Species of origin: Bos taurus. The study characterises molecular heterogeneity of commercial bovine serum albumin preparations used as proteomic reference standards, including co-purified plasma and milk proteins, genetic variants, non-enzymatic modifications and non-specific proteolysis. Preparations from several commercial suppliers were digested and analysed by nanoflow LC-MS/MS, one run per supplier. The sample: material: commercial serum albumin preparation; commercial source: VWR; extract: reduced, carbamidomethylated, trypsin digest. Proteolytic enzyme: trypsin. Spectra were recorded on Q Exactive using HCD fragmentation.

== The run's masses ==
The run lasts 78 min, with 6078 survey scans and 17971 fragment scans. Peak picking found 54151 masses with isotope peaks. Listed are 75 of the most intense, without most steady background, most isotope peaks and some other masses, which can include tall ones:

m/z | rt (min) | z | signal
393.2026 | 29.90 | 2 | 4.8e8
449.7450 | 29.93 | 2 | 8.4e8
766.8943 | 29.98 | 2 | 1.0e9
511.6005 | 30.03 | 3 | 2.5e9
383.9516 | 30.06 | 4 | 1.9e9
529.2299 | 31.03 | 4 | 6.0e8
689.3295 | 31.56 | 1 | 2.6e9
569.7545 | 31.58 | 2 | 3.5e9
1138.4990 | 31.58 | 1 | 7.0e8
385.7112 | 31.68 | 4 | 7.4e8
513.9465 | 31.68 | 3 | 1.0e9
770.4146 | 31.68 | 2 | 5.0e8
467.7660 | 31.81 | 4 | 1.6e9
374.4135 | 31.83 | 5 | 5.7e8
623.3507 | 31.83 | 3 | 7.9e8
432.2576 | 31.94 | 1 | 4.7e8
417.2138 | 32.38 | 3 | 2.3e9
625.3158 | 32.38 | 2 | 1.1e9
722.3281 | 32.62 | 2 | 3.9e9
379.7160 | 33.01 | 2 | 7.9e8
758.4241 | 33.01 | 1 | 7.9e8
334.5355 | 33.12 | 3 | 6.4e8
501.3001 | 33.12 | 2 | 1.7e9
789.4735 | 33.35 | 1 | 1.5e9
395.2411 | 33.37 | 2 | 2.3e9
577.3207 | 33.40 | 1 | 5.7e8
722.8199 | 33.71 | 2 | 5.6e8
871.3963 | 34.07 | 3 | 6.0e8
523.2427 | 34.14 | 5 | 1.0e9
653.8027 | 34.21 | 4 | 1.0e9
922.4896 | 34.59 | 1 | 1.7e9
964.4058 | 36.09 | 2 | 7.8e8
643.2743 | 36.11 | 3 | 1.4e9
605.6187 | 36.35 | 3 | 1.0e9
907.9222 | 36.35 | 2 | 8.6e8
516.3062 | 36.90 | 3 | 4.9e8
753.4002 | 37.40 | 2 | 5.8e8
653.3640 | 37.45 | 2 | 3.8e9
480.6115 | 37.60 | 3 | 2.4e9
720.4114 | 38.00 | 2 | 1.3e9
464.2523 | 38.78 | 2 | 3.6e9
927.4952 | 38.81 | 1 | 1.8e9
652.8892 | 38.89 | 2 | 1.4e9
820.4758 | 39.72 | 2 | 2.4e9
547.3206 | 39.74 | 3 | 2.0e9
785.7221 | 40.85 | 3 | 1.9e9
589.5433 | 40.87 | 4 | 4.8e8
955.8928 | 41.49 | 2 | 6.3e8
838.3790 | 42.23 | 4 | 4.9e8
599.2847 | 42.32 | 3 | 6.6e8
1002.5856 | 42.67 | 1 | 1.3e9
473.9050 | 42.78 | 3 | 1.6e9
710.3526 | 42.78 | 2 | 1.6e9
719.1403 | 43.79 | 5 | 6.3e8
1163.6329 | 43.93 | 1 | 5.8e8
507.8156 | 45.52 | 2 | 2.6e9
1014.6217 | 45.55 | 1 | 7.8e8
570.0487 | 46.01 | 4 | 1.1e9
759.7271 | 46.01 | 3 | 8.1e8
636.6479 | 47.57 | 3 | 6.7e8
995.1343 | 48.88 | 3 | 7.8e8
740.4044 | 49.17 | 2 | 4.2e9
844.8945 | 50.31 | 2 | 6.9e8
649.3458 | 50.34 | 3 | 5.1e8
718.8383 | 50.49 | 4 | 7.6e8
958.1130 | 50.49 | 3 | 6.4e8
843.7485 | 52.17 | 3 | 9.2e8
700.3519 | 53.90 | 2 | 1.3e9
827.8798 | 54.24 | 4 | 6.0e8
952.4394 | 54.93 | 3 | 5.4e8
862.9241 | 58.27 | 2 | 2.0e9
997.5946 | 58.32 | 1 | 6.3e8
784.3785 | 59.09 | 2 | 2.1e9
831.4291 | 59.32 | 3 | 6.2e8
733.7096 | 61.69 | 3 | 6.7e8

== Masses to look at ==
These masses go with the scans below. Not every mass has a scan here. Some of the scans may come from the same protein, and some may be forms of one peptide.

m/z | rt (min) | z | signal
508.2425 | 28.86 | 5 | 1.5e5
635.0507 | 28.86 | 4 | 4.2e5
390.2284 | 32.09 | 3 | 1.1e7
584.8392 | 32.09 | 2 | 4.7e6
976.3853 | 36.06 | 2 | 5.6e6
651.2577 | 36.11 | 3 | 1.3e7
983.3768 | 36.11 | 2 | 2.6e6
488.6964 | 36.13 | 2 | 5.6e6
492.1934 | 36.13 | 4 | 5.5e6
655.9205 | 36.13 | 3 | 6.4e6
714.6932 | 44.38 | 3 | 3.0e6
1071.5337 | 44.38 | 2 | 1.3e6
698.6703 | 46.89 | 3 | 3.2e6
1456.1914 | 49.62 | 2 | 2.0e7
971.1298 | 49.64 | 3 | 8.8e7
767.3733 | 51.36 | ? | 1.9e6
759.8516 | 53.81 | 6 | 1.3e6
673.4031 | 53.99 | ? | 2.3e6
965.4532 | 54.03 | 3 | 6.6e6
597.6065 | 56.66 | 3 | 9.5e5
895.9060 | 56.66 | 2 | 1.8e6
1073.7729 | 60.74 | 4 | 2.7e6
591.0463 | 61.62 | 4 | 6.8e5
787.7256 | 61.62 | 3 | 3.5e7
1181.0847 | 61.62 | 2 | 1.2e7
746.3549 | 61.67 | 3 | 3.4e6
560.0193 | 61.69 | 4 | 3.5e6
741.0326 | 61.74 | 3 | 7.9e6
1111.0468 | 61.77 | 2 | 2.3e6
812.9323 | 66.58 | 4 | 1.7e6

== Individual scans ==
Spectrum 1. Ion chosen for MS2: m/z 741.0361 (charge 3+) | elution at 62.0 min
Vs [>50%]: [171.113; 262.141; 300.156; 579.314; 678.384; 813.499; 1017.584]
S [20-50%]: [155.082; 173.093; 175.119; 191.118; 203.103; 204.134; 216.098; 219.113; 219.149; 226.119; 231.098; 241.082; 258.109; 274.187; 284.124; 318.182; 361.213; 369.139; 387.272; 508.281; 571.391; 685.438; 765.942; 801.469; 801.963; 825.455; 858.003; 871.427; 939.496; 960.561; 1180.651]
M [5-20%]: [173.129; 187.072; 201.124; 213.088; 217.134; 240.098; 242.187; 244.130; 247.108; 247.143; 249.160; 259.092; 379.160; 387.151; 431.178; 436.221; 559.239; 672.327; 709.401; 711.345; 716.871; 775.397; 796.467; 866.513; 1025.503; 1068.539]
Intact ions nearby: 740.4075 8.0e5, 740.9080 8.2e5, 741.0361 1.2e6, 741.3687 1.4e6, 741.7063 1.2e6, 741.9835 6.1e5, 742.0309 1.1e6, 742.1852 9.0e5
Candidate peptides: {"ATEEQLKTVMENFVAFVDK + a sodium ion in place of a proton (+21.982 Da) (site open)": "90%"}
From: Albumin (ALB, P02769)
Marked peaks: 262.141: y2 +DK | 361.213: y3 +V | 508.281: y4 +F | 579.314: y5 +A | 678.384: y6 +V | 825.455: y7 +F | 939.496: y8 +N | 711.345: y12^2 | 775.397: y13^2 +K | 173.093: b2 +AT | 431.178: b4 +EE | 559.239: b5 +Q | 672.327: b6 +L | 244.130: y2-H2O | 155.082: b2-H2O | 284.124: b3-H2O | 318.182: internal FVA | 369.139: internal EEQ-H2O | 387.151: internal EEQ

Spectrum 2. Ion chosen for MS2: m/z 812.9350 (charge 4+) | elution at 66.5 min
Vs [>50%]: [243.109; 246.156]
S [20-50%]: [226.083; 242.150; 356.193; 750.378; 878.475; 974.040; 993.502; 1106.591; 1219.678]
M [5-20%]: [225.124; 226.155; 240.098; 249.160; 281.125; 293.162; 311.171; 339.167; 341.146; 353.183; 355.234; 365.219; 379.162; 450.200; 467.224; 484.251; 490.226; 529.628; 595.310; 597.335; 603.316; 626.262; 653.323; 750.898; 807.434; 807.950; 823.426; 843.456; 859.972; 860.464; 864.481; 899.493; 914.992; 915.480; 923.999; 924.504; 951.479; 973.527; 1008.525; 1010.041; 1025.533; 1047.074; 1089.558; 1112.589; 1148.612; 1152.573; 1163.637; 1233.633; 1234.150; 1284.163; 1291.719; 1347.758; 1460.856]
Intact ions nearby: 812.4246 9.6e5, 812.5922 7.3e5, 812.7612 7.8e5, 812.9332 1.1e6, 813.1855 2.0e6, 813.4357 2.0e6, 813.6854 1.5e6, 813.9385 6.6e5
Candidate peptides: {"NQLQLSVGNAMFVQEELKLLDKFIEDAR": "99%"}
From: Serpin A3-3 (SERPINA3-3, Q3ZEJ6) (or a close relative)
Marked peaks: 246.156: y2 +AR | 490.226: y4 +ED | 603.316: y5 +I | 750.378: y6 +F | 878.475: y7 +K | 993.502: y8 +D | 1106.591: y9 +L | 1219.678: y10 +L | 1347.758: y11 +K | 1460.856: y12 +L | 859.972: y14^2 +EE | 923.999: y15^2 +Q | 973.527: y16^2 +V | 1047.074: y17^2 +F | 1112.589: y18^2 +M | 1233.633: y21^2 +GNA | 243.109: b2 +NQ | 356.193: b3 +L | 484.251: b4 +Q | 597.335: b5 +L | 1025.533: b10 | 860.464: y7-H2O | 1089.558: y9-NH3 | 914.992: y15-H2O^2 | 915.480: y15-NH3^2 | 226.083: b2-NH3 | 339.167: b3-NH3 | 467.224: b4-NH3 | 823.426: b8-NH3 | 1008.525: b10-NH3 | 242.150: internal QL | 355.234: internal LQL | 924.504: y15^2+i

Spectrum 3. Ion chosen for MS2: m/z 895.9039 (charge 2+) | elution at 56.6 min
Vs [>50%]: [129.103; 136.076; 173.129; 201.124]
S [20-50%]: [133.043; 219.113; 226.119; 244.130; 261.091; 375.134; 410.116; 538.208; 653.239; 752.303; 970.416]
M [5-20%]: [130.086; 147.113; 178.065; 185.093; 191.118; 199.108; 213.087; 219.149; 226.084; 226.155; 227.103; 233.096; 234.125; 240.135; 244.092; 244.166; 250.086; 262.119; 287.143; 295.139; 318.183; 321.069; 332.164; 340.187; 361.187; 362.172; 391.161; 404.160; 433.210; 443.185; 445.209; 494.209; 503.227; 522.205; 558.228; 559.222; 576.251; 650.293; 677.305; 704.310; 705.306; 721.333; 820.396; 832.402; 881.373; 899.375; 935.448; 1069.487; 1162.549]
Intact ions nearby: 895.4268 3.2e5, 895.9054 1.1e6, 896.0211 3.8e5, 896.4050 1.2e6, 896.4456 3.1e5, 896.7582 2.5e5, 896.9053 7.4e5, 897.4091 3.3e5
Candidate peptides: {"TVMENFVAFVDKC[Carbamidomethyl]C[Carbamidomethyl]A": "99%"}
From: Albumin (ALB, P02769)
Marked peaks: 250.086: y2 +C[Carbamidomethyl]A | 410.116: y3 +C[Carbamidomethyl] | 538.208: y4 +K | 653.239: y5 +D | 752.303: y6 +V | 899.375: y7 +F | 970.416: y8 +A | 1069.487: y9 +V | 201.124: b2 +TV | 332.164: b3 +M | 881.373: y7-H2O | 558.228: b5-NH3 | 704.310: b6-H2O | 173.129: a2 | 318.183: internal FVA | 361.187: internal NFV | 362.172: internal FVD | 375.134: internal MEN | 391.161: internal ENF | 404.160: internal DKC[Carbamidomethyl] | 433.210: internal AFVD | 503.227: internal VDKC[Carbamidomethyl] | 522.205: internal MENF | 133.043: immonium C(cam)

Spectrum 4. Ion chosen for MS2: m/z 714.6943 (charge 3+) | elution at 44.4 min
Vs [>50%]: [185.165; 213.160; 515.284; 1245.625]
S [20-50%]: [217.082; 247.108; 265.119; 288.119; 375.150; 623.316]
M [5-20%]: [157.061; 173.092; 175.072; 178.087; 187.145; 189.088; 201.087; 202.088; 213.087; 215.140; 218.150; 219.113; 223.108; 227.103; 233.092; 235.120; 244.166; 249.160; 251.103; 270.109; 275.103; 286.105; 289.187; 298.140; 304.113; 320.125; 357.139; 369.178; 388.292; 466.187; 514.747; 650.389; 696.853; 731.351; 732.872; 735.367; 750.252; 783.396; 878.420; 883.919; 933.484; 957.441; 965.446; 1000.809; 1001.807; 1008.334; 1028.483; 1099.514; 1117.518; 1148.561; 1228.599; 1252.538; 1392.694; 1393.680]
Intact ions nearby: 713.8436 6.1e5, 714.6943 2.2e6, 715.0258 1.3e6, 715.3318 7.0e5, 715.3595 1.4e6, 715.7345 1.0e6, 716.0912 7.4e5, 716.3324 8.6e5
Candidate peptides: {"VLYSSEAFPTNFRDPEAAK": "99%"}
From: Serpin A3-3 (SERPINA3-3, Q3ZEJ6) (or a close relative)
Marked peaks: 218.150: y2 +AK | 289.187: y3 +A | 515.284: y5 +PE | 933.484: y8 +FRD | 1148.561: y10 +TN | 1245.625: y11 +P | 623.316: y11^2 | 1392.694: y12 +F | 696.853: y12^2 | 883.919: y16^2 | 965.446: y17^2 +Y | 213.160: b2 +VL | 1228.599: y11-NH3 | 185.165: a2 | 157.061: internal SS-H2O | 173.092: internal EA-CO | 175.072: internal SS | 189.088: internal SE-CO | 201.087: internal EA | 213.087: internal DP | 217.082: internal SE | 219.113: internal AF | 223.108: internal YS-CO | 227.103: internal PE | 233.092: internal YS-H2O | 251.103: internal YS | 270.109: internal SEA-H2O | 286.105: internal SSE-H2O | 288.119: internal SEA | 298.140: internal PEA | 304.113: internal SSE | 369.178: internal PEAA | 375.150: internal SSEA | 731.351: internal PTNFRD

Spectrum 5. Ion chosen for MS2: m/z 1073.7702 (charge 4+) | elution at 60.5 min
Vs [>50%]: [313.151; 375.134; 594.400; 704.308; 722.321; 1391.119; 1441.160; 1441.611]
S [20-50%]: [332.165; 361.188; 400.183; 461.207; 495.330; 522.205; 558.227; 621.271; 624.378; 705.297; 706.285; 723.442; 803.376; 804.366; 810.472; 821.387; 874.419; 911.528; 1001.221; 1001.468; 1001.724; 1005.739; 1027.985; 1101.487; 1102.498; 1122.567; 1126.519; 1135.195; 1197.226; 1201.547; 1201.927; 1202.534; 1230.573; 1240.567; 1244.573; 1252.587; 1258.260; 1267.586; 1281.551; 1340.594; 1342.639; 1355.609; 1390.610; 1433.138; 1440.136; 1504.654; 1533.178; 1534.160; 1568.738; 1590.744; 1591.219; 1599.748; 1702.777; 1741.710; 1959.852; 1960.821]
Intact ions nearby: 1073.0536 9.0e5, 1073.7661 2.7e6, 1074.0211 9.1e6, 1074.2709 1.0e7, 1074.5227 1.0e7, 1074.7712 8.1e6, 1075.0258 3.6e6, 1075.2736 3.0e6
Candidate peptides: {"TVMENFVAFVDKC[Carbamidomethyl]C[Carbamidomethyl]AADDKEAC[Carbamidomethyl]FAVEGPKLVVSTQTALA": "90%"}
From: Albumin (ALB, P02769)
Marked peaks: 332.165: b3 +TVM | 461.207: b4 +E | 722.321: b6 +NF | 821.387: b7 +V | 1101.487: b19^2 | 1201.547: b21^2 +EA | 1281.551: b22^2 +C[Carbamidomethyl] | 1390.610: b24^2 +FA | 1440.136: b25^2 +V | 1504.654: b26^2 +E | 1533.178: b27^2 +G | 1135.195: b30^3 +PKL | 1568.738: y29-H2O^2 | 558.227: b5-NH3 | 704.308: b6-H2O | 705.297: b6-NH3 | 803.376: b7-H2O | 804.366: b7-NH3 | 874.419: b8-H2O | 361.188: internal NFV | 375.134: internal MEN | 522.205: internal MENF | 1391.119: b24^2+i

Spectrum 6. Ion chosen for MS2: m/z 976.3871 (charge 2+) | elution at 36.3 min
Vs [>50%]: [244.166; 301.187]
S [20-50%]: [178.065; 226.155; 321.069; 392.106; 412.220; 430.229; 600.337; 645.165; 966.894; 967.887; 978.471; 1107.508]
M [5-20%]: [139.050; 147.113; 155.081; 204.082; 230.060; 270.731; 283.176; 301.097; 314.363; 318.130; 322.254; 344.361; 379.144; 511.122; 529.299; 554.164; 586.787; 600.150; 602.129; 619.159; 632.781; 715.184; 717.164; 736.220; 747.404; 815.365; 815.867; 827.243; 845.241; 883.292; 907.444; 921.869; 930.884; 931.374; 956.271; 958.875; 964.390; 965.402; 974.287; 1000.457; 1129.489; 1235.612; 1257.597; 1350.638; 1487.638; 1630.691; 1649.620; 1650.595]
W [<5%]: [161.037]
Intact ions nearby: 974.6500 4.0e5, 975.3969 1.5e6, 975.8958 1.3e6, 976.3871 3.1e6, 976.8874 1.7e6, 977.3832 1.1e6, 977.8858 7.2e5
Candidate peptides: {"C[Carbamidomethyl]C[Carbamidomethyl]AADDKEAC[Carbamidomethyl]FAVEGPK, carrying an aluminium ion in place of three protons (+23.958 Da) at an undetermined site": "90%"}
From: Albumin (ALB, P02769)
Marked peaks: 147.113: y1 +K | 244.166: y2 +P | 301.187: y3 +G | 430.229: y4 +E | 529.299: y5 +V | 600.337: y6 +A | 747.404: y7 +F | 907.444: y8 +C[Carbamidomethyl] | 978.471: y9 +A | 1107.508: y10 +E | 1235.612: y11 +K | 1350.638: y12 +D | 321.069: b2 +C[Carbamidomethyl]C[Carbamidomethyl] | 392.106: b3 +A | 602.129: b5 +AD[Cation:Al] | 974.287: b8 +DKE | 226.155: y2-H2O | 283.176: y3-H2O | 412.220: y4-H2O | 827.243: b7-H2O | 155.081: internal GP | 379.144: internal AC[Carbamidomethyl]F

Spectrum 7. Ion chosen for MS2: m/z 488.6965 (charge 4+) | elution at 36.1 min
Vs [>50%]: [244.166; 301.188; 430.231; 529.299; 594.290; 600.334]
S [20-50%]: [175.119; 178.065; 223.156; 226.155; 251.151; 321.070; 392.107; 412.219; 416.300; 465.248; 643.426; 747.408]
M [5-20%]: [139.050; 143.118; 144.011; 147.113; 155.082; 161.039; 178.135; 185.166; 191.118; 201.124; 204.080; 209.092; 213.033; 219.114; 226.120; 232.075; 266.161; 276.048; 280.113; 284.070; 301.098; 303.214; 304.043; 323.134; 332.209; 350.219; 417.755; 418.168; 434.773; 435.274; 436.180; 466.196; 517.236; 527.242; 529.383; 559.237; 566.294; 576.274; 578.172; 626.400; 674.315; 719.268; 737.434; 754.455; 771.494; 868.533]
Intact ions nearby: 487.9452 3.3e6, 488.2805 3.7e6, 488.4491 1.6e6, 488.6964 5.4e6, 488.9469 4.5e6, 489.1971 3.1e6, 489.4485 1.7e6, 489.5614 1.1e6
Same neutral mass as scan 6, at another charge and at about the same time. A modification may sit on another residue here, which would move the fragments between the two sites. Recurring here: scan 6's b3, y1, y2, y3, y4, y5, y6 and y7.
Candidate peptides: {"C[Carbamidomethyl]C[Carbamidomethyl]AADDKEAC[Carbamidomethyl]FAVEGPK plus an aluminium ion in place of three protons (+23.958 Da), site not determined": "90%"}
From: Albumin (ALB, P02769)
Marked peaks: 147.113: y1 +K | 244.166: y2 +P | 301.188: y3 +G | 430.231: y4 +E | 529.299: y5 +V | 600.334: y6 +A | 747.408: y7 +F | 321.070: b2 +C[Carbamidomethyl]C[Carbamidomethyl] | 392.107: b3 +A | 578.172: b5 +AD | 226.155: y2-H2O | 412.219: y4-H2O

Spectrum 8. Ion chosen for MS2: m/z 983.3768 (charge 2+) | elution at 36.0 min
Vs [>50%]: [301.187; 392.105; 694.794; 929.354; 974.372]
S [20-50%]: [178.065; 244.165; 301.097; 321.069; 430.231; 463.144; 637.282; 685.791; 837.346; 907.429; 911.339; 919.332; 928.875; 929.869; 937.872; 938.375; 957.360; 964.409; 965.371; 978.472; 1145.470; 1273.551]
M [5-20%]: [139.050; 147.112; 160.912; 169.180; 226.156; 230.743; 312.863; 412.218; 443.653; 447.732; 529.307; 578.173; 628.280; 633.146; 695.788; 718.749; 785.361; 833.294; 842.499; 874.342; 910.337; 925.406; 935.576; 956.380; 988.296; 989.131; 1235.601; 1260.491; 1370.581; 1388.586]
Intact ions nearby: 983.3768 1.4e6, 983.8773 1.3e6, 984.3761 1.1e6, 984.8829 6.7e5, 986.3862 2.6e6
Against scan 6, this peptide measures about 13.98 Da heavier. Recurring here: that scan's b3, y1, y2, y3, y4, y5, y8 and y9.
Candidate peptides: {"C[Carbamidomethyl]C[Carbamidomethyl]AADDKEAC[Carbamidomethyl]FAVEGPK with a calcium ion in place of two protons (+37.947 Da); the site is not settled": "90%"}
From: Albumin (ALB, P02769)
Marked peaks: 147.112: y1 +K | 244.165: y2 +P | 301.187: y3 +G | 430.231: y4 +E | 529.307: y5 +V | 907.429: y8 +C[Carbamidomethyl]FA | 978.472: y9 +A | 1145.470: y10 +E[Cation:Ca] | 1273.551: y11 +K | 637.282: y11^2 | 1388.586: y12 +D | 694.794: y12^2 | 321.069: b2 +C[Carbamidomethyl]C[Carbamidomethyl] | 392.105: b3 +A | 463.144: b4 +A | 578.173: b5 +D | 988.296: b8 +DKE[Cation:Ca] | 833.294: b14^2 | 910.337: b16^2 +GP | 226.156: y2-H2O | 412.218: y4-H2O | 628.280: y11-H2O^2 | 1370.581: y12-H2O | 685.791: y12-H2O^2 | 974.372: precursor-H2O^2

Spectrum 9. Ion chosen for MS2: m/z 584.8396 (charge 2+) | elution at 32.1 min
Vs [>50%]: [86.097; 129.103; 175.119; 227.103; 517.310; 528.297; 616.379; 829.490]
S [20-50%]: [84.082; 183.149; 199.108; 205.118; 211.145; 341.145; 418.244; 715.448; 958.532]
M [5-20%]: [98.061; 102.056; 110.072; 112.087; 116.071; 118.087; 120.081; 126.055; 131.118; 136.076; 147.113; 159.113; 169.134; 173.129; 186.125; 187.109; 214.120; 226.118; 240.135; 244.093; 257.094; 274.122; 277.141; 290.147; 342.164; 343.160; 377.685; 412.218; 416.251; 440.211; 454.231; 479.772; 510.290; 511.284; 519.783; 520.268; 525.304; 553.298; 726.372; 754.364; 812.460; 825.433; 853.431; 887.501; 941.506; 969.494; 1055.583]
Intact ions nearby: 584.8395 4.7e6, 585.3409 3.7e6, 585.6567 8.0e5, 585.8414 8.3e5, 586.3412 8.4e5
Candidate peptides: {"LPENVVVKDR": "99%"}
From: Serpin A3-3 (SERPINA3-3, Q3ZEJ6) (or a close relative)
Marked peaks: 175.119: y1 +R | 290.147: y2 +D | 418.244: y3 +K | 517.310: y4 +V | 616.379: y5 +V | 715.448: y6 +V | 829.490: y7 +N | 958.532: y8 +E | 479.772: y8^2 | 1055.583: y9 +P | 528.297: y9^2 | 211.145: b2 +LP | 454.231: b4 +EN | 553.298: b5 +V | 812.460: y7-NH3 | 941.506: y8-NH3 | 519.783: y9-NH3^2 | 183.149: a2 | 525.304: a5 | 186.125: internal NV-CO | 199.108: internal PE-CO | 214.120: internal NV | 227.103: internal PE | 244.093: internal EN | 341.145: internal PEN | 343.160: internal ENV | 84.082: immonium K-NH3 | 86.097: immonium L/I | 102.056: immonium E | 112.087: immonium R-NH3

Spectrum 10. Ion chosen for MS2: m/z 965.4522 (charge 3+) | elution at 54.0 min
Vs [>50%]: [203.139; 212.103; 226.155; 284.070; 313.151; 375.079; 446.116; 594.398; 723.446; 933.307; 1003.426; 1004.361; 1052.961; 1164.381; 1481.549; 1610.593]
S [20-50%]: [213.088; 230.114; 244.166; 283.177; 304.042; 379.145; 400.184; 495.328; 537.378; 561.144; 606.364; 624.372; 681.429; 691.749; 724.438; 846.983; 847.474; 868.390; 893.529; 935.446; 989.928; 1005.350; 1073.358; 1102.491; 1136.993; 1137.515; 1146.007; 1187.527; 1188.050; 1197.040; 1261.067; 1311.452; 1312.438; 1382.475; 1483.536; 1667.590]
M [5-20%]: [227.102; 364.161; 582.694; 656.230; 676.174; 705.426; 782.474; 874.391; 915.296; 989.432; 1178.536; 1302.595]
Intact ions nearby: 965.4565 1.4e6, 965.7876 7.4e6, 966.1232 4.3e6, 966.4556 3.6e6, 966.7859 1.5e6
Candidate peptides: {"C[Pyro-carbamidomethyl]C[Carbamidomethyl]AADDKEAC[Carbamidomethyl]FAVEGPKLVVSTQTALA": "90%"}
From: Albumin (ALB, P02769)
Marked peaks: 203.139: y2 +LA | 304.042: b2 +C[Pyro-carbamidomethyl]C[Carbamidomethyl] | 375.079: b3 +A | 446.116: b4 +A | 561.144: b5 +D | 676.174: b6 +D | 933.307: b8 +KE | 1004.361: b9 +A | 1164.381: b10 +C[Carbamidomethyl] | 582.694: b10^2 | 1311.452: b11 +F | 656.230: b11^2 | 1382.475: b12 +A | 691.749: b12^2 | 1481.549: b13 +V | 1610.593: b14 +E | 1667.590: b15 +G | 1003.426: b18^2 +PKL | 1052.961: b19^2 +V | 1102.491: b20^2 +V | 1146.007: b21^2 +S | 915.296: b8-H2O | 1136.993: b21-H2O^2 | 1137.515: b21-NH3^2 | 1187.527: b22-H2O^2 | 1302.595: b24-NH3^2 | 212.103: internal TQ-H2O | 226.155: internal PK | 230.114: internal TQ | 283.177: internal GPK | 379.145: internal AC[Carbamidomethyl]F | 537.378: internal PKLVV

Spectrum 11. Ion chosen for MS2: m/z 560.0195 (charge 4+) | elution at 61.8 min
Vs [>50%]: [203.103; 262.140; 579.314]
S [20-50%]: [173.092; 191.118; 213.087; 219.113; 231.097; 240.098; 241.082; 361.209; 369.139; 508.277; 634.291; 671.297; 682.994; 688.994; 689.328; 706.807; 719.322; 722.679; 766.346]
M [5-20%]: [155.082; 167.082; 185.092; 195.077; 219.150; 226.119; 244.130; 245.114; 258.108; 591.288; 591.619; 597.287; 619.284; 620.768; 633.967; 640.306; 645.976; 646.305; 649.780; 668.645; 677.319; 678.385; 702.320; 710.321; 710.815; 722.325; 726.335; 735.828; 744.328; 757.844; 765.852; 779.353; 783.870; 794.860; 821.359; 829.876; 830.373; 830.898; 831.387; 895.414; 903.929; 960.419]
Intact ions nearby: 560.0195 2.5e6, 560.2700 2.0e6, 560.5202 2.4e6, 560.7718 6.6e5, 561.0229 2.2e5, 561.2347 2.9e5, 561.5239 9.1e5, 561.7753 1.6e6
Compared with scan 1, this peptide measures about 15.96 Da heavier. The peaks in common include scan 1's b2, y2, y3, y4, y5 and y6. Shifted by that mass, divided by the ion's charge: that scan's y12^2 to 719.322.
Candidate peptides: {"ATEEQLKTVMENFVAFVDK with a calcium ion in place of two protons (+37.947 Da); the site is not settled": "90%"}
From: Albumin (ALB, P02769)
Marked peaks: 262.140: y2 +DK | 361.209: y3 +V | 508.277: y4 +F | 579.314: y5 +A | 678.385: y6 +V | 719.322: y12^2 | 645.976: y16^3 | 688.994: y17^3 +E | 722.679: y18^3 +T | 173.092: b2 +AT | 649.780: b11^2 | 706.807: b12^2 +N | 829.876: b14^2 +FV | 244.130: y2-H2O | 245.114: y2-NH3 | 710.321: y12-H2O^2 | 710.815: y12-NH3^2 | 155.082: b2-H2O | 821.359: b14-NH3^2 | 191.118: internal AF-CO | 203.103: internal TE-CO | 213.087: internal TE-H2O | 219.113: internal AF | 231.097: internal TE | 240.098: internal EQ-H2O | 258.108: internal EQ | 646.305: y16^3+i | 689.328: y17^3+i | 830.373: b14^2+i

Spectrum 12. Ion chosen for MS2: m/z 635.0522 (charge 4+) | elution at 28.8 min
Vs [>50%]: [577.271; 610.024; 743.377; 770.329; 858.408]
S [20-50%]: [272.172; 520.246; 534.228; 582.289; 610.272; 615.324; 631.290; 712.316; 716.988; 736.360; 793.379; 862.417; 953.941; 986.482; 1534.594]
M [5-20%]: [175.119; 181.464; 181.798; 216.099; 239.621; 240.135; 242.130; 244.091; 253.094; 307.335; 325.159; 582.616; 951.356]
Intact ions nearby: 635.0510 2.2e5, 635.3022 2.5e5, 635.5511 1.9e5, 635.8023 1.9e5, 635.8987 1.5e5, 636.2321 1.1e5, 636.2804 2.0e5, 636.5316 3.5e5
Candidate peptides: {"KGNEAMPSHDLNEQKDQSQQPR": "90%"}
From: Golgi membrane protein 1 (GOLM1, A0AAA9SKW7)
Marked peaks: 175.119: y1 +R | 272.172: y2 +P | 615.324: y5 +SQQ | 743.377: y6 +Q | 858.408: y7 +D | 793.379: y13^2 | 953.941: y16^2 +PSH | 631.290: b6 | 534.228: b10^2 | 712.316: b13^2 +LNE

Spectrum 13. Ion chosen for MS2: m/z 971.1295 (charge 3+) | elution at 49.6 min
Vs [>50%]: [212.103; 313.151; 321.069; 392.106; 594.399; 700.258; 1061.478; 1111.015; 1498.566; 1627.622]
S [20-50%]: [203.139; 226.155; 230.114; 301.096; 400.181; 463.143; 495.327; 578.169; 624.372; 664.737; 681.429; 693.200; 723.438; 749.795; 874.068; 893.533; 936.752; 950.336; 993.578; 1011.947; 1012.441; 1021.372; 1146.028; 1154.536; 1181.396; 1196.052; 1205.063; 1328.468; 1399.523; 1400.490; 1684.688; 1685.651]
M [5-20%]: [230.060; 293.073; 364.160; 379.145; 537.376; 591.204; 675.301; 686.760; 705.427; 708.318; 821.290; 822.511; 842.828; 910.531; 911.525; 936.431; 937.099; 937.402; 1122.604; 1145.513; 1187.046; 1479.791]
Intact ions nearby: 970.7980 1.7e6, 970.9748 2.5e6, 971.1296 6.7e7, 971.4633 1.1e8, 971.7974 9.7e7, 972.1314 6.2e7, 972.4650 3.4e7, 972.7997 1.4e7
Relative to scan 10, this peptide measures about 17.03 Da heavier. The peaks in common include that scan's y2. Shifted by that mass: that scan's b2 to 321.069, b3 to 392.106, b4 to 463.143, b5 to 578.169, b6 to 693.200.
Candidate peptides: {"C[Carbamidomethyl]C[Carbamidomethyl]AADDKEAC[Carbamidomethyl]FAVEGPKLVVSTQTALA": "99%"}
From: Albumin (ALB, P02769)
Marked peaks: 203.139: y2 +LA | 321.069: b2 +C[Carbamidomethyl]C[Carbamidomethyl] | 392.106: b3 +A | 463.143: b4 +A | 578.169: b5 +D | 693.200: b6 +D | 821.290: b7 +K | 950.336: b8 +E | 1021.372: b9 +A | 1181.396: b10 +C[Carbamidomethyl] | 591.204: b10^2 | 1328.468: b11 +F | 664.737: b11^2 | 1399.523: b12 +A | 700.258: b12^2 | 1498.566: b13 +V | 749.795: b13^2 | 1627.622: b14 +E | 842.828: b15^2 +G | 1011.947: b18^2 +PKL | 1061.478: b19^2 +V | 1111.015: b20^2 +V | 1154.536: b21^2 +S | 1205.063: b22^2 +T | 1145.513: b21-H2O^2 | 1146.028: b21-NH3^2 | 1196.052: b22-H2O^2 | 293.073: a2 | 212.103: internal TQ-H2O | 226.155: internal PK | 230.114: internal TQ | 379.145: internal AC[Carbamidomethyl]F | 537.376: internal PKLVV | 1012.441: b18^2+i

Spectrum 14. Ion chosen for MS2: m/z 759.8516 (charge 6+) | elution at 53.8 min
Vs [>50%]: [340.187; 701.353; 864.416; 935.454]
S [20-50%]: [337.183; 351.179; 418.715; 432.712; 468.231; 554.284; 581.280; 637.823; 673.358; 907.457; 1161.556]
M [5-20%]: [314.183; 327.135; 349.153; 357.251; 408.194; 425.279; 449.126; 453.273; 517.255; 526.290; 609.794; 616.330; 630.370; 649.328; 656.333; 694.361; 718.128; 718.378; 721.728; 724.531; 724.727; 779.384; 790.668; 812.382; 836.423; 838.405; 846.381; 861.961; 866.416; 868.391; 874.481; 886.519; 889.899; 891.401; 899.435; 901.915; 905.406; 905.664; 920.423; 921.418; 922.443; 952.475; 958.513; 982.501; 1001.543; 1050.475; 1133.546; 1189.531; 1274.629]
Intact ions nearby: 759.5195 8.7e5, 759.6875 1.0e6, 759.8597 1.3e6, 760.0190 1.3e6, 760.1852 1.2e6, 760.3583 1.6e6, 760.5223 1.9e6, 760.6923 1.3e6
Candidate peptides: unknown

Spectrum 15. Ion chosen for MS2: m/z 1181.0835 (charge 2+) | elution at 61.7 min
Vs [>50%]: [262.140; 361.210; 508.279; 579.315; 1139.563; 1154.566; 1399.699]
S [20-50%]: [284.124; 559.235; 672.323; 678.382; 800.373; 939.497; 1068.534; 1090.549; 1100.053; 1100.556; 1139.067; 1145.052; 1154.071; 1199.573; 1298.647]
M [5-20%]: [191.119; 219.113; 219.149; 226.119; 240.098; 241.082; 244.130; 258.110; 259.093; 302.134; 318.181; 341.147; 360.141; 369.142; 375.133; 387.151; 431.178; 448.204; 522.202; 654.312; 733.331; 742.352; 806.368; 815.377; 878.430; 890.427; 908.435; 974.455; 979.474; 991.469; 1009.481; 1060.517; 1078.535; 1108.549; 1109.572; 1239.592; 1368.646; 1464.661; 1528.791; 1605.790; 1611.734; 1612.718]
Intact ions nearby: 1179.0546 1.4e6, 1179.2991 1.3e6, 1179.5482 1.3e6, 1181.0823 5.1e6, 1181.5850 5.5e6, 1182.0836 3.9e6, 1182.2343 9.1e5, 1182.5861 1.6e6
Compared with scan 11, this peptide measures about 124.10 Da heavier. Shared peaks include scan 11's y2, y3, y4, y5 and y6.
Candidate peptides: {"ATEEQLK[Hex]TVMENFVAFVDK": "90%"}
From: Albumin (ALB, P02769)
Marked peaks: 262.140: y2 +DK | 361.210: y3 +V | 508.279: y4 +F | 579.315: y5 +A | 678.382: y6 +V | 939.497: y8 +NF | 1068.534: y9 +E | 1199.573: y10 +M | 1298.647: y11 +V | 1399.699: y12 +T | 302.134: b3 +ATE | 431.178: b4 +E | 559.235: b5 +Q | 672.323: b6 +L | 244.130: y2-H2O | 284.124: b3-H2O | 654.312: b6-H2O | 191.119: internal AF-CO | 219.113: internal AF | 240.098: internal EQ-H2O | 241.082: internal EE-H2O | 258.110: internal EQ | 259.093: internal EE | 318.181: internal FVA | 360.141: internal TEE | 369.142: internal EEQ-H2O | 375.133: internal MEN | 387.151: internal EEQ | 522.202: internal MENF

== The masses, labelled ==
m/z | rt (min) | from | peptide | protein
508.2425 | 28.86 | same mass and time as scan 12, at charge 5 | KGNEAMPSHDLNEQKDQSQQPR | GOLM1
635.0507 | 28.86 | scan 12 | KGNEAMPSHDLNEQKDQSQQPR | GOLM1
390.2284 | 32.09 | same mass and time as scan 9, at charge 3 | LPENVVVKDR | SERPINA3-3 (or a close relative)
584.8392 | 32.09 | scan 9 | LPENVVVKDR | SERPINA3-3 (or a close relative)
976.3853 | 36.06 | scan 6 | C[Carbamidomethyl]C[Carbamidomethyl]AADDKEAC[Carbamidomethyl]FAVEGPK + an aluminium ion in place of three protons (+23.958 Da) (site open) | ALB
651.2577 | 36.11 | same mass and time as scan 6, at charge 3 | C[Carbamidomethyl]C[Carbamidomethyl]AADDKEAC[Carbamidomethyl]FAVEGPK + an aluminium ion in place of three protons (+23.958 Da) (site open) | ALB
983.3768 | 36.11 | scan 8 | C[Carbamidomethyl]C[Carbamidomethyl]AADDKEAC[Carbamidomethyl]FAVEGPK with a calcium ion in place of two protons (+37.947 Da); the site is not settled | ALB
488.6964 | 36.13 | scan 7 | C[Carbamidomethyl]C[Carbamidomethyl]AADDKEAC[Carbamidomethyl]FAVEGPK, carrying an aluminium ion in place of three protons (+23.958 Da) at an undetermined site | ALB
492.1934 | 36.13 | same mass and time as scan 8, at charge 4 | C[Carbamidomethyl]C[Carbamidomethyl]AADDKEAC[Carbamidomethyl]FAVEGPK and a calcium ion in place of two protons (+37.947 Da), position not fixed by the fragments | ALB
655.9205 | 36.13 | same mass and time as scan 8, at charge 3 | C[Carbamidomethyl]C[Carbamidomethyl]AADDKEAC[Carbamidomethyl]FAVEGPK + a calcium ion in place of two protons (+37.947 Da) (site open) | ALB
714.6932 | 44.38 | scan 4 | VLYSSEAFPTNFRDPEAAK | SERPINA3-3 (or a close relative)
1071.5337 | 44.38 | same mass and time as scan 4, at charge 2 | VLYSSEAFPTNFRDPEAAK | SERPINA3-3 (or a close relative)
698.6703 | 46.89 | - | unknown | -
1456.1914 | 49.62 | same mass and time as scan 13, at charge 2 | C[Carbamidomethyl]C[Carbamidomethyl]AADDKEAC[Carbamidomethyl]FAVEGPKLVVSTQTALA | ALB
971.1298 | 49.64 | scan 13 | C[Carbamidomethyl]C[Carbamidomethyl]AADDKEAC[Carbamidomethyl]FAVEGPKLVVSTQTALA | ALB
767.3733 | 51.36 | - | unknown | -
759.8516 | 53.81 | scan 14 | unknown | -
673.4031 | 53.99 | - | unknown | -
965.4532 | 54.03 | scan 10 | C[Pyro-carbamidomethyl]C[Carbamidomethyl]AADDKEAC[Carbamidomethyl]FAVEGPKLVVSTQTALA | ALB
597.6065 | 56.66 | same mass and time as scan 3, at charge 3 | TVMENFVAFVDKC[Carbamidomethyl]C[Carbamidomethyl]A | ALB
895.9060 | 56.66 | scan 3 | TVMENFVAFVDKC[Carbamidomethyl]C[Carbamidomethyl]A | ALB
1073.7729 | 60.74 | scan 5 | TVMENFVAFVDKC[Carbamidomethyl]C[Carbamidomethyl]AADDKEAC[Carbamidomethyl]FAVEGPKLVVSTQTALA | ALB
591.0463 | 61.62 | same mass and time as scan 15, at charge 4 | ATEEQLK[Hex]TVMENFVAFVDK | ALB
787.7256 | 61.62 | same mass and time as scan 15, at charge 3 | ATEEQLK[Hex]TVMENFVAFVDK | ALB
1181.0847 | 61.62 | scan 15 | ATEEQLK[Hex]TVMENFVAFVDK | ALB
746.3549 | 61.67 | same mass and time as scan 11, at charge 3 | ATEEQLKTVMENFVAFVDK with a calcium ion in place of two protons (+37.947 Da); the site is not settled | ALB
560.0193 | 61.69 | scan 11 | ATEEQLKTVMENFVAFVDK, carrying a calcium ion in place of two protons (+37.947 Da) at an undetermined site | ALB
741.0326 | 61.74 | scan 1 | ATEEQLKTVMENFVAFVDK and a sodium ion in place of a proton (+21.982 Da), position not fixed by the fragments | ALB
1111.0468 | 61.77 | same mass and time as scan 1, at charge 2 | ATEEQLKTVMENFVAFVDK with a sodium ion in place of a proton (+21.982 Da) (unlocalised) | ALB
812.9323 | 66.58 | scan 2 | NQLQLSVGNAMFVQEELKLLDKFIEDAR | SERPINA3-3 (or a close relative)

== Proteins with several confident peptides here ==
- Scans 1, 3, 5, 6, 7, 8, 10, 11, 13 and 15: 5 peptides of Albumin (ALB, P02769). These scans cover residues 562-607 of its 607 residues.
- Scans 2, 4 and 9: 3 peptides of Serpin A3-3 (SERPINA3-3, Q3ZEJ6). These scans cover residues 25-34 and 125-171 of its 411 residues. Each could also come from a close relative.